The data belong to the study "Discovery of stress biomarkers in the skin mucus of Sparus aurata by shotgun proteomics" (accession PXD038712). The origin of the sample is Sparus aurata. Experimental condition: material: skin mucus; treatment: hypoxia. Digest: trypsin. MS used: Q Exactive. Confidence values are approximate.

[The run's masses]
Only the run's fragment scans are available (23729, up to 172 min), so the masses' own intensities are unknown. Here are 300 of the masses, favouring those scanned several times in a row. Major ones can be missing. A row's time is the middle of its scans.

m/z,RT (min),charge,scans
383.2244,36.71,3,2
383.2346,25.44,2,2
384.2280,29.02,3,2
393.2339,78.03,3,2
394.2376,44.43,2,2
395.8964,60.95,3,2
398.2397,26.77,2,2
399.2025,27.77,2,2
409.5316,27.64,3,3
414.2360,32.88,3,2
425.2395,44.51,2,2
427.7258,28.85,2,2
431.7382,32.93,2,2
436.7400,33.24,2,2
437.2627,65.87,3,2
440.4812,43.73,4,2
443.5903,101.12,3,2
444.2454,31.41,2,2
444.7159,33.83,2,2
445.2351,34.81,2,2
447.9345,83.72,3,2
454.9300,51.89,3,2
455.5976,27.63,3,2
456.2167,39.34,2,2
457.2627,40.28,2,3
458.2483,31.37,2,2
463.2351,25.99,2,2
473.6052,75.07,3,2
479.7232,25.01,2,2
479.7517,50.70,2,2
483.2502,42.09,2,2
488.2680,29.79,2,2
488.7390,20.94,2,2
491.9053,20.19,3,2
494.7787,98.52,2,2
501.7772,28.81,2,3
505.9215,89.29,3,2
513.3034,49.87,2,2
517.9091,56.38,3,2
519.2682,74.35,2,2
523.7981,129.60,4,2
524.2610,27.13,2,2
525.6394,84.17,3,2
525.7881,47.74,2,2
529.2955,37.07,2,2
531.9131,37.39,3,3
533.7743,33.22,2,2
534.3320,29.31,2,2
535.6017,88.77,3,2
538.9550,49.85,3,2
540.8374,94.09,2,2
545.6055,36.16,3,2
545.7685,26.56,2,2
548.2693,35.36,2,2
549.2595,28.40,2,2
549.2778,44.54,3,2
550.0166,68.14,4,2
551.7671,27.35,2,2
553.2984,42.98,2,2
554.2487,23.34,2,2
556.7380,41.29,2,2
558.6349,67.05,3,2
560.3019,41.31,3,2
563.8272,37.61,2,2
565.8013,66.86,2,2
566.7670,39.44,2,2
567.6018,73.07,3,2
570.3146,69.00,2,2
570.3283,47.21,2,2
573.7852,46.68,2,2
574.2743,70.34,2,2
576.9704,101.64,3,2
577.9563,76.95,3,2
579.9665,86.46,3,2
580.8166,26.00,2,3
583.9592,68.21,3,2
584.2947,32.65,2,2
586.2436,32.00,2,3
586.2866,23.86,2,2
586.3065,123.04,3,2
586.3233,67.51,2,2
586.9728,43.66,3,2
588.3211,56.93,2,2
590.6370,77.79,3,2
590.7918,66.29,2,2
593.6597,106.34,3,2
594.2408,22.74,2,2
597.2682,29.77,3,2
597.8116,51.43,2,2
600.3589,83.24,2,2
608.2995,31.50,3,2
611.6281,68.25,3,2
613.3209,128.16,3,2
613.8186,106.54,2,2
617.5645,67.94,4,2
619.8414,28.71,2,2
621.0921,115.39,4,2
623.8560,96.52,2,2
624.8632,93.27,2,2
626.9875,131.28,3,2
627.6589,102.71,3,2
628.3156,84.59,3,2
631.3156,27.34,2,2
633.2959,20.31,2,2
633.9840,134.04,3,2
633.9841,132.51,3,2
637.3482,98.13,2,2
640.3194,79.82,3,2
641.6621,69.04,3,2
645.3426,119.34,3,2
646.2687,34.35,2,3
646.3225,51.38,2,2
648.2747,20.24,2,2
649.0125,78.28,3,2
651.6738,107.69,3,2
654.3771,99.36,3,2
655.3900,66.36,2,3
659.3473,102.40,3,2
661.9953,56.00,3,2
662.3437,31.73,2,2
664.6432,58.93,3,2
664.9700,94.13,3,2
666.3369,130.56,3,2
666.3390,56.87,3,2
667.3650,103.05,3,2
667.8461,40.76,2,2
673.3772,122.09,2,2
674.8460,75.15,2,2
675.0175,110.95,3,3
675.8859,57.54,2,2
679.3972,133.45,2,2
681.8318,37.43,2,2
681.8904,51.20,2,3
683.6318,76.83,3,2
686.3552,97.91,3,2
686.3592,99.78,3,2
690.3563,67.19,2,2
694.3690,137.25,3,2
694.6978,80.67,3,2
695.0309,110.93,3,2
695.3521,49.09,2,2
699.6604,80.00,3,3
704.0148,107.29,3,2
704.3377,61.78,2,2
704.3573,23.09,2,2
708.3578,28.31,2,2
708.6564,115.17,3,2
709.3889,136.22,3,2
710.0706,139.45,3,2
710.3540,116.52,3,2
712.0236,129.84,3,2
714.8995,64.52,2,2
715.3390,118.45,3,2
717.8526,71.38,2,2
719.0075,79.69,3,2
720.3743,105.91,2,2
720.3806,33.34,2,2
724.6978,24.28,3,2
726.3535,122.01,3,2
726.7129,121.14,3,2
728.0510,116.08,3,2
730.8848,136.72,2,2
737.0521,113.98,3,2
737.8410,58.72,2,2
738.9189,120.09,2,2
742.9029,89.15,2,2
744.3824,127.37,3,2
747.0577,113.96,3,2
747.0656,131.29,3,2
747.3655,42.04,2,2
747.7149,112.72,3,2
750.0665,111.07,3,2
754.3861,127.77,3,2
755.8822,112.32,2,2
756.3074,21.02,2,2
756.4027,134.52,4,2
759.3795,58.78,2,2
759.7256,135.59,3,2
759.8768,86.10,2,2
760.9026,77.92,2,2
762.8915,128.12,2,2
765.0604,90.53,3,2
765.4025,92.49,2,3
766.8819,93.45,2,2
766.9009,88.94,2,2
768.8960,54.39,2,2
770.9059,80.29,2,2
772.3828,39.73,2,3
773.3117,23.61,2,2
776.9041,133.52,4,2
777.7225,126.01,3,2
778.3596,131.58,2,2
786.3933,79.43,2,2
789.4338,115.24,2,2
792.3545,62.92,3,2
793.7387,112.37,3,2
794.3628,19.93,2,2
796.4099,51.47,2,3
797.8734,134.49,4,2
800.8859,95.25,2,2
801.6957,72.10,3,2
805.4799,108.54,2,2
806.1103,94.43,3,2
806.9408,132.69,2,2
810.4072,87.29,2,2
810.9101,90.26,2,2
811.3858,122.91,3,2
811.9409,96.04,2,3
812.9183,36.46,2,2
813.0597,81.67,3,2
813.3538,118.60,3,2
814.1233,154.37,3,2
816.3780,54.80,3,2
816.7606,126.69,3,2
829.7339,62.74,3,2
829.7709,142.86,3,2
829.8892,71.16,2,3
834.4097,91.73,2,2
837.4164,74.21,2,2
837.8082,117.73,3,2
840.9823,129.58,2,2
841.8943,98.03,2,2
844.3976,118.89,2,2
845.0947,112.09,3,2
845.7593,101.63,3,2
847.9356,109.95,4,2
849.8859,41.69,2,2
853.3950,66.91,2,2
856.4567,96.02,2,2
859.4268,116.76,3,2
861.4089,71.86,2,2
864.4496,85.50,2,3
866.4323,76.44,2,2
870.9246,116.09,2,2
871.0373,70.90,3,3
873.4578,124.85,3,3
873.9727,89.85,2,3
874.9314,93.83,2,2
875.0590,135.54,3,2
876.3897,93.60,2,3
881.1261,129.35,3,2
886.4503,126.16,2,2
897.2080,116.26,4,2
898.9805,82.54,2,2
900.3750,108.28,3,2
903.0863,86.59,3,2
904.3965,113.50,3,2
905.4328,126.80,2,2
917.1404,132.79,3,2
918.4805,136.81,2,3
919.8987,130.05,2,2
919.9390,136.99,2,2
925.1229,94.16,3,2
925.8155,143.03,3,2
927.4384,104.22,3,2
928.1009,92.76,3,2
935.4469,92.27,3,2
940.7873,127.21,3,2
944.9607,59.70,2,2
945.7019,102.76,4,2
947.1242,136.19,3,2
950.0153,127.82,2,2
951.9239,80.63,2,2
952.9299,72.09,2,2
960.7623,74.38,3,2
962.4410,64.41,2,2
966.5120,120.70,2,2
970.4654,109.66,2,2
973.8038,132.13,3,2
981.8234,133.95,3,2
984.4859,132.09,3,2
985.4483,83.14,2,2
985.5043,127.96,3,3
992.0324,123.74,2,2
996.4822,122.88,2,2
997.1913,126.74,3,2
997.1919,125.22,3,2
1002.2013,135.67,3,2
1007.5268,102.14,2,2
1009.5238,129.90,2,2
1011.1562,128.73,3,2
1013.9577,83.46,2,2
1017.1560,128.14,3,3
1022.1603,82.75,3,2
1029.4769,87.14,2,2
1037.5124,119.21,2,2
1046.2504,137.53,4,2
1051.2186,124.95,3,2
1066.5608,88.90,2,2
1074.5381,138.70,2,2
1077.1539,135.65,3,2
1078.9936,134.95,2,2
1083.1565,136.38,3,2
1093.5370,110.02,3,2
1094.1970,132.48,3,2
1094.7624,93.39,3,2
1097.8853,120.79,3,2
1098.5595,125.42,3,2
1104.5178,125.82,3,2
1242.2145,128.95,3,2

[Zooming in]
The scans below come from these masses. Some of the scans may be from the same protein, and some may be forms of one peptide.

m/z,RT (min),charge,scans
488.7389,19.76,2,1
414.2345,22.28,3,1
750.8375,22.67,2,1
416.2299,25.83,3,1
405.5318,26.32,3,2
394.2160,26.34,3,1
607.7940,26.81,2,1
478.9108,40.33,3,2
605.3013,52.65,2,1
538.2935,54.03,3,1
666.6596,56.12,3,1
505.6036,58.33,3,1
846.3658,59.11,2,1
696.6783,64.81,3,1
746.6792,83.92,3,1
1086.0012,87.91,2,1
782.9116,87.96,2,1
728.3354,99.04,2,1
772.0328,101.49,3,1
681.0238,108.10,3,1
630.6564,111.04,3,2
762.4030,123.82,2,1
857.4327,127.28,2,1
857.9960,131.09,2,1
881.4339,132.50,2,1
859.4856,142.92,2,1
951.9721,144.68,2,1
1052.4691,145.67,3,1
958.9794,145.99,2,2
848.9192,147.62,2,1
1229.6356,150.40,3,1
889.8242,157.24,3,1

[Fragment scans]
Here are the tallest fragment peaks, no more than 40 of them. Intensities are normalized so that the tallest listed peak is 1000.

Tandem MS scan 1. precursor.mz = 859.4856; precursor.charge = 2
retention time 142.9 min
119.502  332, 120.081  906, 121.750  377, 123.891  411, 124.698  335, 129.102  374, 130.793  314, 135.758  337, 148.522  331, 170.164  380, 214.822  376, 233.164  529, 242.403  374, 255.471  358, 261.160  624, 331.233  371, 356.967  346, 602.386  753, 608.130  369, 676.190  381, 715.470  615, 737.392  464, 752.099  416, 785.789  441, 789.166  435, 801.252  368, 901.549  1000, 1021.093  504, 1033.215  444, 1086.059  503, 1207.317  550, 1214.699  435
Peak annotations:
331.233 → y3
602.386 → y6
715.470 → y7
901.549 → y8
261.160 → b2
129.102 → y1-H2O
233.164 → a2
120.081 → F immonium
Sequences that fit:
* IFNTNNLWISLAAIK - high, 90%
From: UTP--glucose-1-phosphate uridylyltransferase (UGP2, A0A671TX71)

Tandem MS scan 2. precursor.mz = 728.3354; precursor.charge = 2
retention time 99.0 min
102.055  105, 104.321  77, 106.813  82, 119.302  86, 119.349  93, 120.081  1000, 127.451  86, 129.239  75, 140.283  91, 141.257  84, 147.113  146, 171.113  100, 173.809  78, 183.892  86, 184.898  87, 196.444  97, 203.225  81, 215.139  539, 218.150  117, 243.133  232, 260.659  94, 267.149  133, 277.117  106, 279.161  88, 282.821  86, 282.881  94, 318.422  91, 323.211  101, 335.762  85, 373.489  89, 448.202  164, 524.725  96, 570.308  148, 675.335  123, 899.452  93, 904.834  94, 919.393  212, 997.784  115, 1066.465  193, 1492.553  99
Peak annotations:
147.113 → y1
218.150 → y2
448.202 → y4
675.335 → y6
919.393 → y8
1066.465 → y9
243.133 → b2
524.725 → y9-H2O^2
102.055 → a1
215.139 → a2
277.117 → int(FE)
120.081 → F immonium
Sequences that fit:
* ELFFEDNIDDAK - very high, 99%
From: poly(A)-specific ribonuclease (CNOT8, A0A671TTC9)

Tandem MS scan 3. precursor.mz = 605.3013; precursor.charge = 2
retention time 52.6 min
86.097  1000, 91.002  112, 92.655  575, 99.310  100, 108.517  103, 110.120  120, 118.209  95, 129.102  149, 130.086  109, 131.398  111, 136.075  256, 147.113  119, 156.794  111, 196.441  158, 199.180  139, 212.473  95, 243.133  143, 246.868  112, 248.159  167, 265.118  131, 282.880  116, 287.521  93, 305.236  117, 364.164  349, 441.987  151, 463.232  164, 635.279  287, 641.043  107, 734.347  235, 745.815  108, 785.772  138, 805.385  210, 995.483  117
Peak annotations:
147.113 → y1
364.164 → y3
463.232 → y4
635.279 → y6
734.347 → y7
805.385 → y8
129.102 → y1-H2O
130.086 → y1-NH3
86.097 → L/I immonium
136.075 → Y immonium
Sequences that fit:
* AGIYAVGDVC[Carbamidomethyl]GK - very high, 99%
From: Glutathione reductase (GSR, A0A671XW88)

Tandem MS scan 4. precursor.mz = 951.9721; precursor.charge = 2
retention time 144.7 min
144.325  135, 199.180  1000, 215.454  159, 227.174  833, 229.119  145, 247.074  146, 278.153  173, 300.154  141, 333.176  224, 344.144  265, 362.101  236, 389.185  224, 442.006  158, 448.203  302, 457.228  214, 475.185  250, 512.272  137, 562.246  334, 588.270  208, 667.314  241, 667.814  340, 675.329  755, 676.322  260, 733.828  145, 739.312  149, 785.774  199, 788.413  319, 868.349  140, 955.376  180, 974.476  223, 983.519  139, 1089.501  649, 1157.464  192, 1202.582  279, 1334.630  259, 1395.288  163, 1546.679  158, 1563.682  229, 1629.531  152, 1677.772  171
Peak annotations:
333.176 → y3
448.203 → y4
562.246 → y5
675.329 → y6
788.413 → y7
974.476 → y9
1089.501 → y10
1202.582 → y11
667.314 → y12^2
1563.682 → y14
227.174 → b2
199.180 → a2
229.119 → int(LD)
247.074 → int(DM)
300.154 → int(DAI)
344.144 → int(LDD)
362.101 → int(DDM)
457.228 → int(LLDD)
475.185 → int(LDDM)
667.814 → y12^2 M+1
Sequences that fit:
* LLLDDMLDDAILNDGEK - very high, 99%
From: a variant or close relative of Caspase-1 (casp1, A8E0J8)

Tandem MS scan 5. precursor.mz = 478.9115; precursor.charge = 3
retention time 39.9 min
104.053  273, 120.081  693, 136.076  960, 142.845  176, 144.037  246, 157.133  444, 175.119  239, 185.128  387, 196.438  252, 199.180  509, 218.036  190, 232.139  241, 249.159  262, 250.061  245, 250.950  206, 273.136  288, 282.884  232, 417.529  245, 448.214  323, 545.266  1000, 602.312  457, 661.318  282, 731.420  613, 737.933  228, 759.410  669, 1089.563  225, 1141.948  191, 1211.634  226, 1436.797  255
Peak annotations:
175.119 → y1
232.139 → y2
448.214 → y4
545.266 → y5
273.136 → y5^2
661.318 → y12^2
759.410 → b7
731.420 → a7
104.053 → M immonium
120.081 → F immonium
Sequences that fit:
* LSSRPAFMPSEGR - very high, 99%
From: Actinin alpha 4 (ACTN4, A0A671WKF9)

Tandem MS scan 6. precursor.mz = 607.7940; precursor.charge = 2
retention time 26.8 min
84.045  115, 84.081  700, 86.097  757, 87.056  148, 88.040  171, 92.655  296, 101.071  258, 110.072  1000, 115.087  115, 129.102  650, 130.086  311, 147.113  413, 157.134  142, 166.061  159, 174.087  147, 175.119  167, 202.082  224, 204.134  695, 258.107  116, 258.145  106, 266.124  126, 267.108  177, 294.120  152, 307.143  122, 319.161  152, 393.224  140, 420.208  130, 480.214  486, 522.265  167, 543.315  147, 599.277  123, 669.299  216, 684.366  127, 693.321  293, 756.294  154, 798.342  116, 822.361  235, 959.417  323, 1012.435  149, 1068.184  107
Peak annotations:
147.113 → y1
204.134 → y2
319.161 → y3
420.208 → y4
693.321 → y6
822.361 → y7
959.417 → y8
480.214 → y8^2
393.224 → b4
522.265 → b5
129.102 → y1-H2O
130.086 → y1-NH3
115.087 → a2
599.277 → precursor-NH3^2
267.108 → int(HE)
84.045 → E-H2O immonium
84.081 → K-NH3 immonium
86.097 → L/I immonium
88.040 → D immonium
110.072 → H immonium
Sequences that fit:
* AAIHESWTDGK - very high, 99%
From: Actinin alpha 4 (ACTN4, A0A671WKF9)

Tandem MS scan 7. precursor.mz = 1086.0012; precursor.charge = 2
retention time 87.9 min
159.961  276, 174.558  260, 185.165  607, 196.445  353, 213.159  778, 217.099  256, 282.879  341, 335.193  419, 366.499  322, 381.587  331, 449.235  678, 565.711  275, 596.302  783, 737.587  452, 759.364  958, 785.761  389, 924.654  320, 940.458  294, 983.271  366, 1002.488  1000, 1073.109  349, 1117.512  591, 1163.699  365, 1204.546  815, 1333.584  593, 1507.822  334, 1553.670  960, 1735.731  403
Peak annotations:
335.193 → y3
449.235 → y4
596.302 → y5
759.364 → y6
1002.488 → y9
1117.512 → y10
1204.546 → y11
1333.584 → y12
1553.670 → y14
213.159 → b2
185.165 → a2
Sequences that fit:
* IVANGYGYESN[Deamidated]GSVYFNTSK - very high, 99%
From: Cysteine--tRNA ligase, cytoplasmic (CARS1, A0A671X7Q2)

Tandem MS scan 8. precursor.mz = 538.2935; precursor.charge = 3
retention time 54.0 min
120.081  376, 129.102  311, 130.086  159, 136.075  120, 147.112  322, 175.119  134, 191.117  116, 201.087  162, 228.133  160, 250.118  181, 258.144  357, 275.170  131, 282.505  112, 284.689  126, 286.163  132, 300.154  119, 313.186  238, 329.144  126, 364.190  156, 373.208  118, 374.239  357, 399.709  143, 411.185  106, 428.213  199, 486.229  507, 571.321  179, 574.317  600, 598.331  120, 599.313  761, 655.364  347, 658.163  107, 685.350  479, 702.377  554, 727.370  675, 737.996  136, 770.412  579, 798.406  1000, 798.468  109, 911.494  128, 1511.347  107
Peak annotations:
147.112 → y1
275.170 → y2
374.239 → y3
574.317 → y5
702.377 → y6
486.229 → b4
599.313 → b5
727.370 → b6
364.190 → b6^2
798.406 → b7
399.709 → b7^2
911.494 → b8
129.102 → y1-H2O
130.086 → y1-NH3
258.144 → y2-NH3
685.350 → y6-NH3
571.321 → a5
770.412 → a7
201.087 → int(EA)
228.133 → int(VQ)
300.154 → int(AEV)
313.186 → int(AIQ)
329.144 → int(QAE)
428.213 → int(QAEV)
Sequences that fit:
* EREAIQAIQAEVQK - very high, 99%
From: Actinin alpha 4 (ACTN4, A0A671WKF9)

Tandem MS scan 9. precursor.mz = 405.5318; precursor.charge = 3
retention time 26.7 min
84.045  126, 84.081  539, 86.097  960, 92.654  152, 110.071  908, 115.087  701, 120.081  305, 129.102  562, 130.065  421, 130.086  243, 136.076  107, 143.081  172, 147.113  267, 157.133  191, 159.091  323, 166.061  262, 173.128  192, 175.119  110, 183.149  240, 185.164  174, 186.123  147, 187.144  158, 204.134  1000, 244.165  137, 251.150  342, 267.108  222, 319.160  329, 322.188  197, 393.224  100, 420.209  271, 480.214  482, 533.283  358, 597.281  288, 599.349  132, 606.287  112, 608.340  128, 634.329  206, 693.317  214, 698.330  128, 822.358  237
The same neutral mass as scan 6, at another charge and at about the same time. Shared peaks include scan 6's b4, y1, y2, y3, y4, y6, y7 and y8^2.
Peak annotations:
147.113 → y1
204.134 → y2
319.160 → y3
420.209 → y4
606.287 → y5
693.317 → y6
822.358 → y7
480.214 → y8^2
143.081 → b2
393.224 → b4
129.102 → y1-H2O
130.086 → y1-NH3
186.123 → y2-H2O
115.087 → a2
251.150 → int(IH)
267.108 → int(HE)
322.188 → int(AIH)
84.045 → E-H2O immonium
84.081 → K-NH3 immonium
86.097 → L/I immonium
110.071 → H immonium
159.091 → W immonium
Sequences that fit:
* AAIHESWTDGK - very high, 99%
From: Actinin alpha 4 (ACTN4, A0A671WKF9)

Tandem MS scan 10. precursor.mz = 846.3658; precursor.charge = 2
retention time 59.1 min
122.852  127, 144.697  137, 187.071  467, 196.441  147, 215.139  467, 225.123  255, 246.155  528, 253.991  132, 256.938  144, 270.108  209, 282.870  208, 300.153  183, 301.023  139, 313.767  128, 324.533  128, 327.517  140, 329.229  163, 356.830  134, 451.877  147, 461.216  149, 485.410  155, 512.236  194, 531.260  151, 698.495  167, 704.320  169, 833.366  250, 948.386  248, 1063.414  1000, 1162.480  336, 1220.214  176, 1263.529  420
Peak annotations:
246.155 → y2
704.320 → y6
833.366 → y7
948.386 → y8
1063.414 → y9
1162.480 → y10
1263.529 → y11
300.153 → b3
225.123 → b2-H2O
512.236 → b5-H2O
215.139 → a2
187.071 → int(GE)
Sequences that fit:
* ELGETVDDEDDLDAR - very high, 99%
From: General vesicular transport factor p115 (USO1, A0A671WMY0)

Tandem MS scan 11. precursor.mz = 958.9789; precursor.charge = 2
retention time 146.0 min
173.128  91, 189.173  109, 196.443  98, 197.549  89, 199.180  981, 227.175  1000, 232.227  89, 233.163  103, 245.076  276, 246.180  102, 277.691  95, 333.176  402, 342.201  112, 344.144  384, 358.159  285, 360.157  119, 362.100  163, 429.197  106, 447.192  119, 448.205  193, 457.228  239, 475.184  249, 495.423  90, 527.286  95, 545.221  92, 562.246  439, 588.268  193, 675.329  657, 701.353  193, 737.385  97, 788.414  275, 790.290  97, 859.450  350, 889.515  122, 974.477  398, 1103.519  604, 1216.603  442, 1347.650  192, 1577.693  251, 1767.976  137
Peak annotations:
333.176 → y3
448.205 → y4
562.246 → y5
675.329 → y6
788.414 → y7
859.450 → y8
974.477 → y9
1103.519 → y10
1216.603 → y11
1347.650 → y12
1577.693 → y14
227.175 → b2
701.353 → b6
545.221 → y5-NH3
199.180 → a2
245.076 → int(ED)
342.201 → int(LLD)
344.144 → int(LDD)
358.159 → int(LED)
360.157 → int(DML)
362.100 → int(DDM)
429.197 → int(LEDA)
457.228 → int(LLDD)
475.184 → int(LDDM)
Sequences that fit:
* LLLDDMLEDAILNDGEK - very high, 99%
From: Caspase-1 (casp1, A8E0J8)

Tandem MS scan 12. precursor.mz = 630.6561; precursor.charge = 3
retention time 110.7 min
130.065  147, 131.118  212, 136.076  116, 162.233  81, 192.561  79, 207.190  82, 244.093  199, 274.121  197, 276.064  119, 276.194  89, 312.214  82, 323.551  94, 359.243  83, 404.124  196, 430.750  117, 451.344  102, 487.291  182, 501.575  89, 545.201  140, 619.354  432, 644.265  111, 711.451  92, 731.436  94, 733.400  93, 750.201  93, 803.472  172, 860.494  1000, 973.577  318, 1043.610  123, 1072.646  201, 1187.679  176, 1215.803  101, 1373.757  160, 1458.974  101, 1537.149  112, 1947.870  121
Peak annotations:
619.354 → y5
803.472 → y7
860.494 → y8
430.750 → y8^2
973.577 → y9
487.291 → y9^2
1072.646 → y10
1187.679 → y11
1373.757 → y12
274.121 → b2
244.093 → int(DQ)
276.064 → int(C[Carbamidomethyl]D)
404.124 → int(C[Carbamidomethyl]DQ)
545.201 → int(DQWD)
Sequences that fit:
* IC[Carbamidomethyl]DQWDVLGALTQSRK - very high, 99%
From: Actinin alpha 4 (ACTN4, A0A671WKF9)

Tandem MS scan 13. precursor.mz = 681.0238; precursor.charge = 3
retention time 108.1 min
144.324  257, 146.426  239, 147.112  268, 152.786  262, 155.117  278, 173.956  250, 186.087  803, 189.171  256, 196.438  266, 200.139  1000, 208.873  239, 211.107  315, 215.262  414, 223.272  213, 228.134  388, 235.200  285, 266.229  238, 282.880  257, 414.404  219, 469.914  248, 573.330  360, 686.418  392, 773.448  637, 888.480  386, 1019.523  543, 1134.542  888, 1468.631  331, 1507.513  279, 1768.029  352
Peak annotations: -
Sequences that fit: no reliable match

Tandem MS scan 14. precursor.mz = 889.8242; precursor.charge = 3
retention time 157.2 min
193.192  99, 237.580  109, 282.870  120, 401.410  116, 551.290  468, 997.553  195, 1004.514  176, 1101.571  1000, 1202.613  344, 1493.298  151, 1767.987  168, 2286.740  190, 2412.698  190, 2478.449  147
Peak annotations:
1004.514 → y8
1101.571 → y9
551.290 → y9^2
1202.613 → y10
997.553 → b10
Sequences that fit:
* ALAGDLETLLLELLTPPLQYEAQR - low, 60%
* another sequence or form - low, 40%
From: Annexin (anxa14, A0A671VSA4), if the peptide is right

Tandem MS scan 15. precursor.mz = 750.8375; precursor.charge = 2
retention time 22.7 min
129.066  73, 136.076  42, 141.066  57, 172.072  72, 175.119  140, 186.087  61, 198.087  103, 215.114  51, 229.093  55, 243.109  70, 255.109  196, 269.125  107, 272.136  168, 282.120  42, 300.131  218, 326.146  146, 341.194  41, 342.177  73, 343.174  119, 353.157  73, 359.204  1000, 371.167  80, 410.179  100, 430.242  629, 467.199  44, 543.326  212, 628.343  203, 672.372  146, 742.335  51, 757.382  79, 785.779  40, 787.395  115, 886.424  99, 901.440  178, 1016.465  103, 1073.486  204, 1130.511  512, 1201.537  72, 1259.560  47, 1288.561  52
Peak annotations:
175.119 → y1
359.204 → y3
430.242 → y4
543.326 → y5
672.372 → y6
787.395 → y7
901.440 → y8
1016.465 → y9
1073.486 → y10
1130.511 → y11
1201.537 → y12
129.066 → b2
186.087 → b3
243.109 → b4
300.131 → b5
371.167 → b6
341.194 → y3-H2O
342.177 → y3-NH3
282.120 → b5-H2O
353.157 → b6-H2O
410.179 → b7-H2O
467.199 → b8-H2O
215.114 → a4
272.136 → a5
343.174 → a6
172.072 → int(GGG)
229.093 → int(GGGG)
Sequences that fit:
* AGGGGAGGDNDELAPSR - very high, 99%
From: Tyrosine--tRNA ligase (YARS1, A0A671U9T9)

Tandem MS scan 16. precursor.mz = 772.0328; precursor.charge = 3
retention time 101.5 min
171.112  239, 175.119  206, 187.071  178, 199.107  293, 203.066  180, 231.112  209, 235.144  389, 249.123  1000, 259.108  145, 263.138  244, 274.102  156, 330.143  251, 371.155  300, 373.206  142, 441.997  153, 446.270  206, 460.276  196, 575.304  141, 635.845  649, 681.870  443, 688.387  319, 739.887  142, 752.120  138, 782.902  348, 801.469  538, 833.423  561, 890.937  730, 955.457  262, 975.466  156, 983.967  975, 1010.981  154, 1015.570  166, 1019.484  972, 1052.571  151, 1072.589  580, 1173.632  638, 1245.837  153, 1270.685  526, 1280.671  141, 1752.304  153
Peak annotations:
175.119 → y1
446.270 → y4
681.870 → y11^2
782.902 → y13^2
833.423 → y14^2
890.937 → y15^2
955.457 → y16^2
983.967 → y17^2
1019.484 → y18^2
1010.981 → y18-NH3^2
259.108 → b2-H2O
330.143 → b3-H2O
249.123 → a2
187.071 → int(GE)
203.066 → int(SD)
Sequences that fit:
* EFAGEDTSDLFLEEREASLR - very high, 99%
From: Exportin-1 (XPO1, A0A671VQ77)

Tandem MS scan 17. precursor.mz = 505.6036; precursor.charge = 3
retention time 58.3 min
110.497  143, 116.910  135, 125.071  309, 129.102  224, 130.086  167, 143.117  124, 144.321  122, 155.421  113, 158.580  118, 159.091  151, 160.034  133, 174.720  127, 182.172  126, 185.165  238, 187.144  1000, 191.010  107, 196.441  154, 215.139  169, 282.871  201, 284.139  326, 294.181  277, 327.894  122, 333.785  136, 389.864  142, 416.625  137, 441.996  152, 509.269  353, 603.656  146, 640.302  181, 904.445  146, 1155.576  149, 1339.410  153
Peak annotations:
904.445 → y7
509.269 → y8^2
215.139 → b2
129.102 → y1-H2O
130.086 → y1-NH3
294.181 → b3-H2O
187.144 → a2
159.091 → W immonium
Sequences that fit:
* TIPWLENRTQEK - high, 90%
From: Actinin alpha 4 (ACTN4, A0A671WKF9)

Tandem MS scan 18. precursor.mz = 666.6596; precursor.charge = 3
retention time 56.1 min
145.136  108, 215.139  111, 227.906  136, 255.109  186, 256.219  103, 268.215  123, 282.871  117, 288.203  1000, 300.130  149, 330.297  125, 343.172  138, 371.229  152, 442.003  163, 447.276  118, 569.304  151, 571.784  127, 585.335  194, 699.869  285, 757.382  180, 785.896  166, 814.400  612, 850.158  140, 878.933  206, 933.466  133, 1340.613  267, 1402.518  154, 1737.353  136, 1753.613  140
Peak annotations:
288.203 → y2
585.335 → y10^2
699.869 → y12^2
757.382 → y13^2
785.896 → y14^2
814.400 → y15^2
300.130 → b5
569.304 → int(PSRLD)
Sequences that fit:
* AGGGGAGGDNDELAPSRLDIR - high, 90%
From: Tyrosine--tRNA ligase (YARS1, A0A671U9T9)

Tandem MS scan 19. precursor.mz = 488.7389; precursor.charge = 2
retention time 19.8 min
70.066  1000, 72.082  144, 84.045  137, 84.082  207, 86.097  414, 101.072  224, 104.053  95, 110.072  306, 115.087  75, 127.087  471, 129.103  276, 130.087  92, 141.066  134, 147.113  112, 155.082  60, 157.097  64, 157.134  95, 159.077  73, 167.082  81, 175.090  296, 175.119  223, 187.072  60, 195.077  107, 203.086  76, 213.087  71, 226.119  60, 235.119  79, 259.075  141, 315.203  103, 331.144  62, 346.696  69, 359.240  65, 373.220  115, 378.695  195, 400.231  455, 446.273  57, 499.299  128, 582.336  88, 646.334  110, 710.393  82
Peak annotations:
175.119 → y1
400.231 → y3
499.299 → y4
646.334 → y5
203.086 → b2
331.144 → b3
582.336 → y5-CH4SO
710.393 → y6-CH4SO
175.090 → a2
70.066 → P immonium
72.082 → V immonium
84.045 → Q-NH3 immonium
101.072 → Q immonium
104.053 → M immonium
Sequences that fit:
* AMQM[Oxidation]VPQR - very high, 99%
From: Actinin alpha 4 (ACTN4, A0A671WKF9)

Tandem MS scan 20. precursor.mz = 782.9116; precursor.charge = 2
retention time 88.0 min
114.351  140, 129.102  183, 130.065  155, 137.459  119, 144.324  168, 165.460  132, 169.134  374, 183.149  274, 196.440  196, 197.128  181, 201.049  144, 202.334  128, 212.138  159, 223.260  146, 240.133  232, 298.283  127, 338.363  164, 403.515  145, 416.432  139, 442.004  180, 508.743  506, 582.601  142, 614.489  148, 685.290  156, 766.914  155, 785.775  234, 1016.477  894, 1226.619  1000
Peak annotations:
1016.477 → y9
508.743 → y9^2
1226.619 → y11
240.133 → b3
212.138 → a3
169.134 → int(PV-CO)
197.128 → int(PV)
Sequences that fit:
* AAPVPLPGWSPSETR - low, 60%
* another sequence or form - low, 40%
From: protein kinase C (PKN2, A0A671XPI9), if the peptide is right

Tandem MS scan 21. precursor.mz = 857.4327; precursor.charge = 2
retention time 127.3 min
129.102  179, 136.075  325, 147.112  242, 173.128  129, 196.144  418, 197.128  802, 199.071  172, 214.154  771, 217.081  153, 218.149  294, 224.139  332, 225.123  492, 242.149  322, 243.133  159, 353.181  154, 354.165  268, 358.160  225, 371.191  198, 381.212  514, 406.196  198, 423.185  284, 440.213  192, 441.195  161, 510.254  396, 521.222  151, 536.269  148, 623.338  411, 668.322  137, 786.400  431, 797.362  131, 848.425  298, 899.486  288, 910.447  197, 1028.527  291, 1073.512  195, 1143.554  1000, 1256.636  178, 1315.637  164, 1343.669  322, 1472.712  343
Peak annotations:
147.112 → y1
218.149 → y2
381.212 → y3
510.254 → y4
623.338 → y5
786.400 → y6
899.486 → y7
1028.527 → y8
1143.554 → y9
1256.636 → y10
1343.669 → y11
1472.712 → y12
242.149 → b2
371.191 → b3
129.102 → y1-H2O
224.139 → b2-H2O
225.123 → b2-NH3
353.181 → b3-H2O
354.165 → b3-NH3
440.213 → b4-H2O
441.195 → b4-NH3
668.322 → b6-H2O
797.362 → b7-H2O
910.447 → b8-H2O
1073.512 → b9-H2O
1315.637 → b11-H2O
214.154 → a2
848.425 → precursor-H2O^2
199.071 → int(ES-H2O)
217.081 → int(ES)
243.133 → int(LE)
358.160 → int(IDE)
406.196 → int(ELY)
521.222 → int(DELY)
136.075 → Y immonium
Sequences that fit:
* QLESIDELYLEYAK - very high, 99%
From: Actinin alpha 4 (ACTN4, A0A671WKF9)

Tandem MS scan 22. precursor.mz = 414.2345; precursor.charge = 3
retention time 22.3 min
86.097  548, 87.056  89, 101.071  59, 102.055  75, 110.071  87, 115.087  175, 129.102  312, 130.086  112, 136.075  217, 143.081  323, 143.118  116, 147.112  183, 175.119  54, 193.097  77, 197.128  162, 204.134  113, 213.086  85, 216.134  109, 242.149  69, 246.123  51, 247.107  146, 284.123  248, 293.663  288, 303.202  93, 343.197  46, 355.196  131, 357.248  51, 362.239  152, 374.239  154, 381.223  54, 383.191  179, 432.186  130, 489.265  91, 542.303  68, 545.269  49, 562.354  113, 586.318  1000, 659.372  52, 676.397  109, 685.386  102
Peak annotations:
147.112 → y1
129.102 → y1-H2O
130.086 → y1-NH3
102.055 → E immonium
Sequences that fit:
* SPSPKAETPAKK - low, 50%
* TLIPTEPADRK - very low, 5%
* another sequence or form - low, 45%
More than one sequence is compatible with the scan.
From: Marker of proliferation Ki-67 (mki67, A0A671VH02), if the peptide is right

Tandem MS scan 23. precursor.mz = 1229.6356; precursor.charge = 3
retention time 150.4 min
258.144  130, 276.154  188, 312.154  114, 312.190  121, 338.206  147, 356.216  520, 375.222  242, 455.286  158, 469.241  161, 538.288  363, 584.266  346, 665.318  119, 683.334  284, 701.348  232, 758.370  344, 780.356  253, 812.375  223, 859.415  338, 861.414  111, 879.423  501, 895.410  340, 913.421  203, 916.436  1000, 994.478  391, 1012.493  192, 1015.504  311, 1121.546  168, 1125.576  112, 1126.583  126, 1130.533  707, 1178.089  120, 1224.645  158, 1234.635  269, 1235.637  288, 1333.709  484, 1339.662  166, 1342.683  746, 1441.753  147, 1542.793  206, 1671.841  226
Peak annotations:
276.154 → y2
375.222 → y3
538.288 → y4
701.348 → y5
758.370 → y6
859.415 → y7
916.436 → y8
1015.504 → y9
1130.533 → y10
1342.683 → y12
1441.753 → y13
1542.793 → y14
1671.841 → y15
356.216 → b3
455.286 → b4
1234.635 → b11
1333.709 → b12
258.144 → y2-H2O
683.334 → y5-H2O
338.206 → b3-H2O
312.190 → int(PLT)
469.241 → int(PGSLN)
584.266 → int(PGSLND)
1235.637 → b11 M+1
Sequences that fit:
* ELLVPLTSSMYVPGSLNDVETVLVDVGTGYYVEK - very high, 99%
From: Prefoldin subunit 5 (PFDN5, A0A671W2N2)

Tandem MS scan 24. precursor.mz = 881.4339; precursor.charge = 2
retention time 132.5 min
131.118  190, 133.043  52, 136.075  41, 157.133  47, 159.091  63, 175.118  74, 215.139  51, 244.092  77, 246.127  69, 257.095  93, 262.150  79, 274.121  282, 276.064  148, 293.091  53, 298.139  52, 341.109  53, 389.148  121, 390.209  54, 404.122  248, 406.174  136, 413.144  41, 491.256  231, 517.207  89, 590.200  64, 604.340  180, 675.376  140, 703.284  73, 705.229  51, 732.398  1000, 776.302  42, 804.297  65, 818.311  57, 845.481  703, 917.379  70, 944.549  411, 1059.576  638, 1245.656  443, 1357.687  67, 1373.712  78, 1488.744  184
Against scan 12, the neutral mass is about 128.09 Da lighter. Recurring here: scan 12's b2. Moved by the same mass: scan 12's y5 to 491.256 (y4 here), y7 to 675.376 (y6 here), y8 to 732.398 (y7 here), y9 to 845.481 (y8 here), y10 to 944.549 (y9 here).
Peak annotations:
175.118 → y1
262.150 → y2
390.209 → y3
491.256 → y4
604.340 → y5
675.376 → y6
732.398 → y7
845.481 → y8
944.549 → y9
1059.576 → y10
1245.656 → y11
1373.712 → y12
1488.744 → y13
274.121 → b2
389.148 → b3
517.207 → b4
703.284 → b5
818.311 → b6
917.379 → b7
246.127 → a2
215.139 → int(LT)
244.092 → int(DQ)
276.064 → int(C[Carbamidomethyl]D)
404.122 → int(C[Carbamidomethyl]DQ)
590.200 → int(C[Carbamidomethyl]DQW)
133.043 → C(cam) immonium
159.091 → W immonium
Sequences that fit:
* IC[Carbamidomethyl]DQWDVLGALTQSR - very high, 99%
From: Actinin alpha 4 (ACTN4, A0A671WKF9)

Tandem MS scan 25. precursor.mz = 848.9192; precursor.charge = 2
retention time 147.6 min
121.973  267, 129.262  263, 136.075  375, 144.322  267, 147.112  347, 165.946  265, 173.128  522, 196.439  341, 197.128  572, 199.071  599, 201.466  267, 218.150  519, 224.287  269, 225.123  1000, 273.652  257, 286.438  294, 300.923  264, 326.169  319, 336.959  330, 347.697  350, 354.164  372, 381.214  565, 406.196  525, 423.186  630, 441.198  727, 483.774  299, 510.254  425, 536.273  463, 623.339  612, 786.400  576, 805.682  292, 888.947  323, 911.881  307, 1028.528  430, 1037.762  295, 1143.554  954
Relative to scan 21, the neutral mass is about 17.03 Da lighter. Shared peaks include scan 21's y1, y2, y3, y4, y5, y6, y8 and y9. Shifted by that mass: that scan's b2 to 225.123, b3 to 354.164.
Peak annotations:
147.112 → y1
218.150 → y2
381.214 → y3
510.254 → y4
623.339 → y5
786.400 → y6
1028.528 → y8
1143.554 → y9
225.123 → b2
354.164 → b3
441.198 → b4
423.186 → b4-H2O
536.273 → b5-H2O
197.128 → a2
326.169 → a3
406.196 → int(ELY)
136.075 → Y immonium
Sequences that fit:
* [Gln->pyro-Glu]-QLESIDELYLEYAK - very high, 99%
From: Actinin alpha 4 (ACTN4, A0A671WKF9)

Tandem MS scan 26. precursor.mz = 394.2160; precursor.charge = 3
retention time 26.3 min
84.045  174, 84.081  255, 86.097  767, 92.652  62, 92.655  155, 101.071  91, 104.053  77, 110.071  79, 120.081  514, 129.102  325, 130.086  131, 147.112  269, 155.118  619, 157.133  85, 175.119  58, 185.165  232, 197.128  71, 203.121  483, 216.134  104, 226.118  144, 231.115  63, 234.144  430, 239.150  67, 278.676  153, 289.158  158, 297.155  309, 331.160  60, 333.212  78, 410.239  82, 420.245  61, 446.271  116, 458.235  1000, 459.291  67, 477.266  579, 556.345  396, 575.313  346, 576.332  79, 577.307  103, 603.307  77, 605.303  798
Peak annotations:
147.112 → y1
234.144 → y2
333.212 → y3
420.245 → y4
477.266 → y5
576.332 → y6
458.235 → b4
605.303 → b5
129.102 → y1-H2O
130.086 → y1-NH3
216.134 → y2-H2O
239.150 → b2-NH3
120.081 → b2-NH3^2
577.307 → a5
331.160 → int(GSVS)
84.081 → K-NH3 immonium
Sequences that fit:
* VRSDFVGSVSK - very high, 99%
From: Caspase-1 (casp1, A8E0J8)

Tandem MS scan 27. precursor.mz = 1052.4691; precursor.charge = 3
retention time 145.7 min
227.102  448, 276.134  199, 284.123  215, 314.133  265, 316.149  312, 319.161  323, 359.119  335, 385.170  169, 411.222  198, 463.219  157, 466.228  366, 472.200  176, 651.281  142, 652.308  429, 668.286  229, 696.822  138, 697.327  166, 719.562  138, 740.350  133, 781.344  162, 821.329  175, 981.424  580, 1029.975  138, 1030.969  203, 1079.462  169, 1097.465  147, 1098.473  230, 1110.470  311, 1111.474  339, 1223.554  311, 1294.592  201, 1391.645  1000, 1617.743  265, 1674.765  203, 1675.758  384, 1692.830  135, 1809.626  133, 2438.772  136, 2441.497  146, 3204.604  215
Peak annotations:
319.161 → y3
466.228 → y4
652.308 → y5
781.344 → y6
981.424 → y8
1110.470 → y9
1223.554 → y10
1294.592 → y11
1391.645 → y12
1617.743 → y14
1674.765 → y15
1029.975 → y19^2
316.149 → b3
463.219 → b4
821.329 → b7
1079.462 → b9-H2O
227.102 → int(PE)
276.134 → int(FQ)
284.123 → int(GPE)
314.133 → int(PDT)
359.119 → int(QDD)
385.170 → int(PDTA)
411.222 → int(EPAL)
472.200 → int(QDDL)
1111.474 → y9 M+1
1675.758 → y15 M+1
Sequences that fit:
* SDLFQDDLYPDTAGPEPALEAEEWFDGK - very high, 99%
From: Coronin (CORO1C, A0A671X2Y6)

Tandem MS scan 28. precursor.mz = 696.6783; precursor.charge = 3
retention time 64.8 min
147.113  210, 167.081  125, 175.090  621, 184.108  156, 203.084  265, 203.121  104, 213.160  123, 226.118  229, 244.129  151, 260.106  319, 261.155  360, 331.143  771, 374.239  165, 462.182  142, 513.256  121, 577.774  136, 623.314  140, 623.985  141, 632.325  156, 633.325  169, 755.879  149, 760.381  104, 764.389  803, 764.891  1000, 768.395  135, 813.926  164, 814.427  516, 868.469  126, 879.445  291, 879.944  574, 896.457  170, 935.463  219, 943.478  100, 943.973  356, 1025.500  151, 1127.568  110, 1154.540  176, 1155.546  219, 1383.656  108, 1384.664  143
Peak annotations:
147.113 → y1
261.155 → y2
374.239 → y3
632.325 → y5
760.381 → y6
764.389 → y13^2
813.926 → y14^2
879.445 → y15^2
943.478 → y16^2
203.084 → b2
331.143 → b3
462.182 → b4
244.129 → y2-NH3
755.879 → y13-NH3^2
175.090 → a2
226.118 → int(PQ)
260.106 → int(MQ)
764.891 → y13^2 M+1
879.944 → y15^2 M+1
Sequences that fit:
* AMQMVPQRDSALQEELNK - very high, 99%
From: Actinin alpha 4 (ACTN4, A0A671WKF9)

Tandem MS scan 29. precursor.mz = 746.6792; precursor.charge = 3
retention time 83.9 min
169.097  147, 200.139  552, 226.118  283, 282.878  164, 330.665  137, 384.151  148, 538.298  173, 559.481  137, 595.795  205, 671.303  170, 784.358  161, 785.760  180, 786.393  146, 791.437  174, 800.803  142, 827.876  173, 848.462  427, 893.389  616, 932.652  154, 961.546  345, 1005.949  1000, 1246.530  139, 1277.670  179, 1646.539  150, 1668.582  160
Peak annotations:
595.795 → y10^2
784.358 → y13^2
827.876 → y14^2
893.389 → y15^2
1005.949 → y17^2
200.139 → a2
226.118 → int(PQ)
Sequences that fit:
* NIPQMSFDDTGREPEQAFR - high, 90%
From: PITH domain-containing protein 1 (PITHD1, A0A671YVR8)

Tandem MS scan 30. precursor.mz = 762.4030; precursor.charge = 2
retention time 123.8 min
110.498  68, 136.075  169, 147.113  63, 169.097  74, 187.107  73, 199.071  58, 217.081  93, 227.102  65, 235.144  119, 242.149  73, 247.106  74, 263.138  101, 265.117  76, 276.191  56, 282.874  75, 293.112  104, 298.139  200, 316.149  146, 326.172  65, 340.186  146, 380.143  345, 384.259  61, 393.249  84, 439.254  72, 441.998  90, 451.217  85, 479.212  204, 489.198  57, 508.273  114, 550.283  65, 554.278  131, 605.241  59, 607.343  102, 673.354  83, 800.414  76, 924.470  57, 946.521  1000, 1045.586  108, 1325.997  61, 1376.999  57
Peak annotations:
147.113 → y1
393.249 → y3
508.273 → y4
607.343 → y5
946.521 → y8
1045.586 → y9
187.107 → b2
316.149 → b3
479.212 → b4
169.097 → b2-H2O
298.139 → b3-H2O
451.217 → a4
199.071 → int(SE-H2O)
217.081 → int(SE)
227.102 → int(PE)
235.144 → int(YV-CO)
263.138 → int(YV)
265.117 → int(EY-CO)
293.112 → int(EY)
326.172 → int(VPE)
340.186 → int(PEI)
380.143 → int(SEY)
439.254 → int(VPEI)
554.278 → int(PEIVD)
136.075 → Y immonium
Sequences that fit:
* VSEYVPEIVDFVK - very high, 99%
From: Cysteine--tRNA ligase, cytoplasmic (CARS1, A0A671X7Q2)

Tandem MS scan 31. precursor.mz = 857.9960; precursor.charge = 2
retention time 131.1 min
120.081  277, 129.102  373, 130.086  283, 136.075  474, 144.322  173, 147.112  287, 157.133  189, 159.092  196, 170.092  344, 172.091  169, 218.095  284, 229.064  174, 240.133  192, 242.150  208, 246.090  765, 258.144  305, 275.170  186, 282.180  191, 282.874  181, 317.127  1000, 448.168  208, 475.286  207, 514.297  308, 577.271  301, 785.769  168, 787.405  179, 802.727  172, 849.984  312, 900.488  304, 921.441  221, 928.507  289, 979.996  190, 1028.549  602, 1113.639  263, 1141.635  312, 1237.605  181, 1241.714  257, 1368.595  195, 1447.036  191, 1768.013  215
Peak annotations:
147.112 → y1
275.170 → y2
475.286 → y4
577.271 → b5
787.405 → b7
900.488 → b8
1028.549 → b9
1141.635 → b10
129.102 → y1-H2O
130.086 → y1-NH3
258.144 → y2-NH3
1113.639 → a10
Sequences that fit:
* [Gln->pyro-Glu]-QPPRDPLLQLVSLQK - very high, 99%
From: von Willebrand factor A domain-containing protein 5A-like (LOC115566878, A0A671W736)

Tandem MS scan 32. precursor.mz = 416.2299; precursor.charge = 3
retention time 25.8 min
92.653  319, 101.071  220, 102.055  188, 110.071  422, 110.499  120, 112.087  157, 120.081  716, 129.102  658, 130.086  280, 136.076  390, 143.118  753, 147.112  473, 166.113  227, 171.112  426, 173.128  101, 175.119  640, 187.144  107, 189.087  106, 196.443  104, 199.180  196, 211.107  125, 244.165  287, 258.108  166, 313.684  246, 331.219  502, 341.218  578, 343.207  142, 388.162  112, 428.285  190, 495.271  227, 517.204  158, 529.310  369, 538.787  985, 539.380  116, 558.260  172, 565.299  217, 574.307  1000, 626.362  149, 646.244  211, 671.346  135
Peak annotations:
175.119 → y1
331.219 → y2
166.113 → y2^2
495.271 → y8^2
538.787 → y9^2
574.307 → y10^2
171.112 → b2
558.260 → y4-NH3
671.346 → y5-NH3
565.299 → y10-H2O^2
143.118 → a2
189.087 → int(ST)
102.055 → E immonium
112.087 → R-NH3 immonium
Sequences that fit:
* VASSTLLEDRR - very high, 99%
From: General vesicular transport factor p115 (USO1, A0A671WMY0)

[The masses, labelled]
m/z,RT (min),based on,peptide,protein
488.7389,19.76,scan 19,AMQM[Oxidation]VPQR,ACTN4
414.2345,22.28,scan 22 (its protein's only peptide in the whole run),SPSPKAETPAKK (uncertain),"mki67, if the peptide is right (rests on one peptide)"
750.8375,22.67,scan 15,AGGGGAGGDNDELAPSR,YARS1
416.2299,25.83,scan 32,VASSTLLEDRR,USO1
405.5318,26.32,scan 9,AAIHESWTDGK,ACTN4
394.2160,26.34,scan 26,VRSDFVGSVSK,casp1
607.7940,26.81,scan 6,AAIHESWTDGK,ACTN4
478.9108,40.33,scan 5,LSSRPAFMPSEGR,ACTN4
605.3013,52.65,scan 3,AGIYAVGDVC[Carbamidomethyl]GK,GSR
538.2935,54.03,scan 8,EREAIQAIQAEVQK,ACTN4
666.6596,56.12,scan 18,AGGGGAGGDNDELAPSRLDIR,YARS1
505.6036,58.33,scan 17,TIPWLENRTQEK,ACTN4
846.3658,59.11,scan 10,ELGETVDDEDDLDAR,USO1
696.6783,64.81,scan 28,AMQMVPQRDSALQEELNK,ACTN4
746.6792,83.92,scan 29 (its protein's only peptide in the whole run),NIPQMSFDDTGREPEQAFR,PITHD1 (rests on one peptide)
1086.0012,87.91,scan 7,IVANGYGYESN[Deamidated]GSVYFNTSK,CARS1
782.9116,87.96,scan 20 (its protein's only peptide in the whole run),AAPVPLPGWSPSETR (uncertain),"PKN2, if the peptide is right (rests on one peptide)"
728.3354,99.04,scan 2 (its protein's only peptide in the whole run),ELFFEDNIDDAK,CNOT8 (rests on one peptide)
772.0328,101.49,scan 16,EFAGEDTSDLFLEEREASLR,XPO1
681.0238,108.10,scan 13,unassigned,-
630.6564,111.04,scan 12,IC[Carbamidomethyl]DQWDVLGALTQSRK,ACTN4
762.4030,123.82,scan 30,VSEYVPEIVDFVK,CARS1
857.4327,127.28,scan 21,QLESIDELYLEYAK,ACTN4
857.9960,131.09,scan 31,[Gln->pyro-Glu]-QPPRDPLLQLVSLQK,von Willebrand factor A domain-containing protein 5A-like (A0A671W736)
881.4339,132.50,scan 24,IC[Carbamidomethyl]DQWDVLGALTQSR,ACTN4
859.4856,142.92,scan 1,IFNTNNLWISLAAIK,UGP2
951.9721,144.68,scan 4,LLLDDMLDDAILNDGEK,a variant or close relative of casp1
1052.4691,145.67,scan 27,SDLFQDDLYPDTAGPEPALEAEEWFDGK,CORO1C
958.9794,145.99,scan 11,LLLDDMLEDAILNDGEK,casp1
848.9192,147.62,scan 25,[Gln->pyro-Glu]-QLESIDELYLEYAK,ACTN4
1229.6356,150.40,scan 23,ELLVPLTSSMYVPGSLNDVETVLVDVGTGYYVEK,PFDN5
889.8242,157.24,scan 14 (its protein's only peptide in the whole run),ALAGDLETLLLELLTPPLQYEAQR (uncertain),"anxa14, if the peptide is right (rests on one peptide)"

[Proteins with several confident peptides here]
- Scans 4, 11 and 26: 3 peptides of Caspase-1 (casp1, A8E0J8) or of its close relatives.
- Scans 5, 6, 8, 9, 12, 17, 19, 21, 24, 25 and 28: 9 peptides of Actinin alpha 4 (ACTN4, A0A671WKF9). These scans cover residues 280-291, 334-346, 390-400, 466-481, 490-503, 551-564 and 594-611 of its 814 residues.
- Scans 7 and 30: 2 peptides of Cysteine--tRNA ligase, cytoplasmic (CARS1, A0A671X7Q2). These scans cover residues 328-340 and 342-361 of its 832 residues.
- Scans 10 and 32: 2 peptides of General vesicular transport factor p115 (USO1, A0A671WMY0). These scans cover residues 30-40 and 938-952 of its 967 residues.
- Scans 15 and 18: 2 peptides of Tyrosine--tRNA ligase (YARS1, A0A671U9T9). These scans cover residues 356-376 of its 533 residues.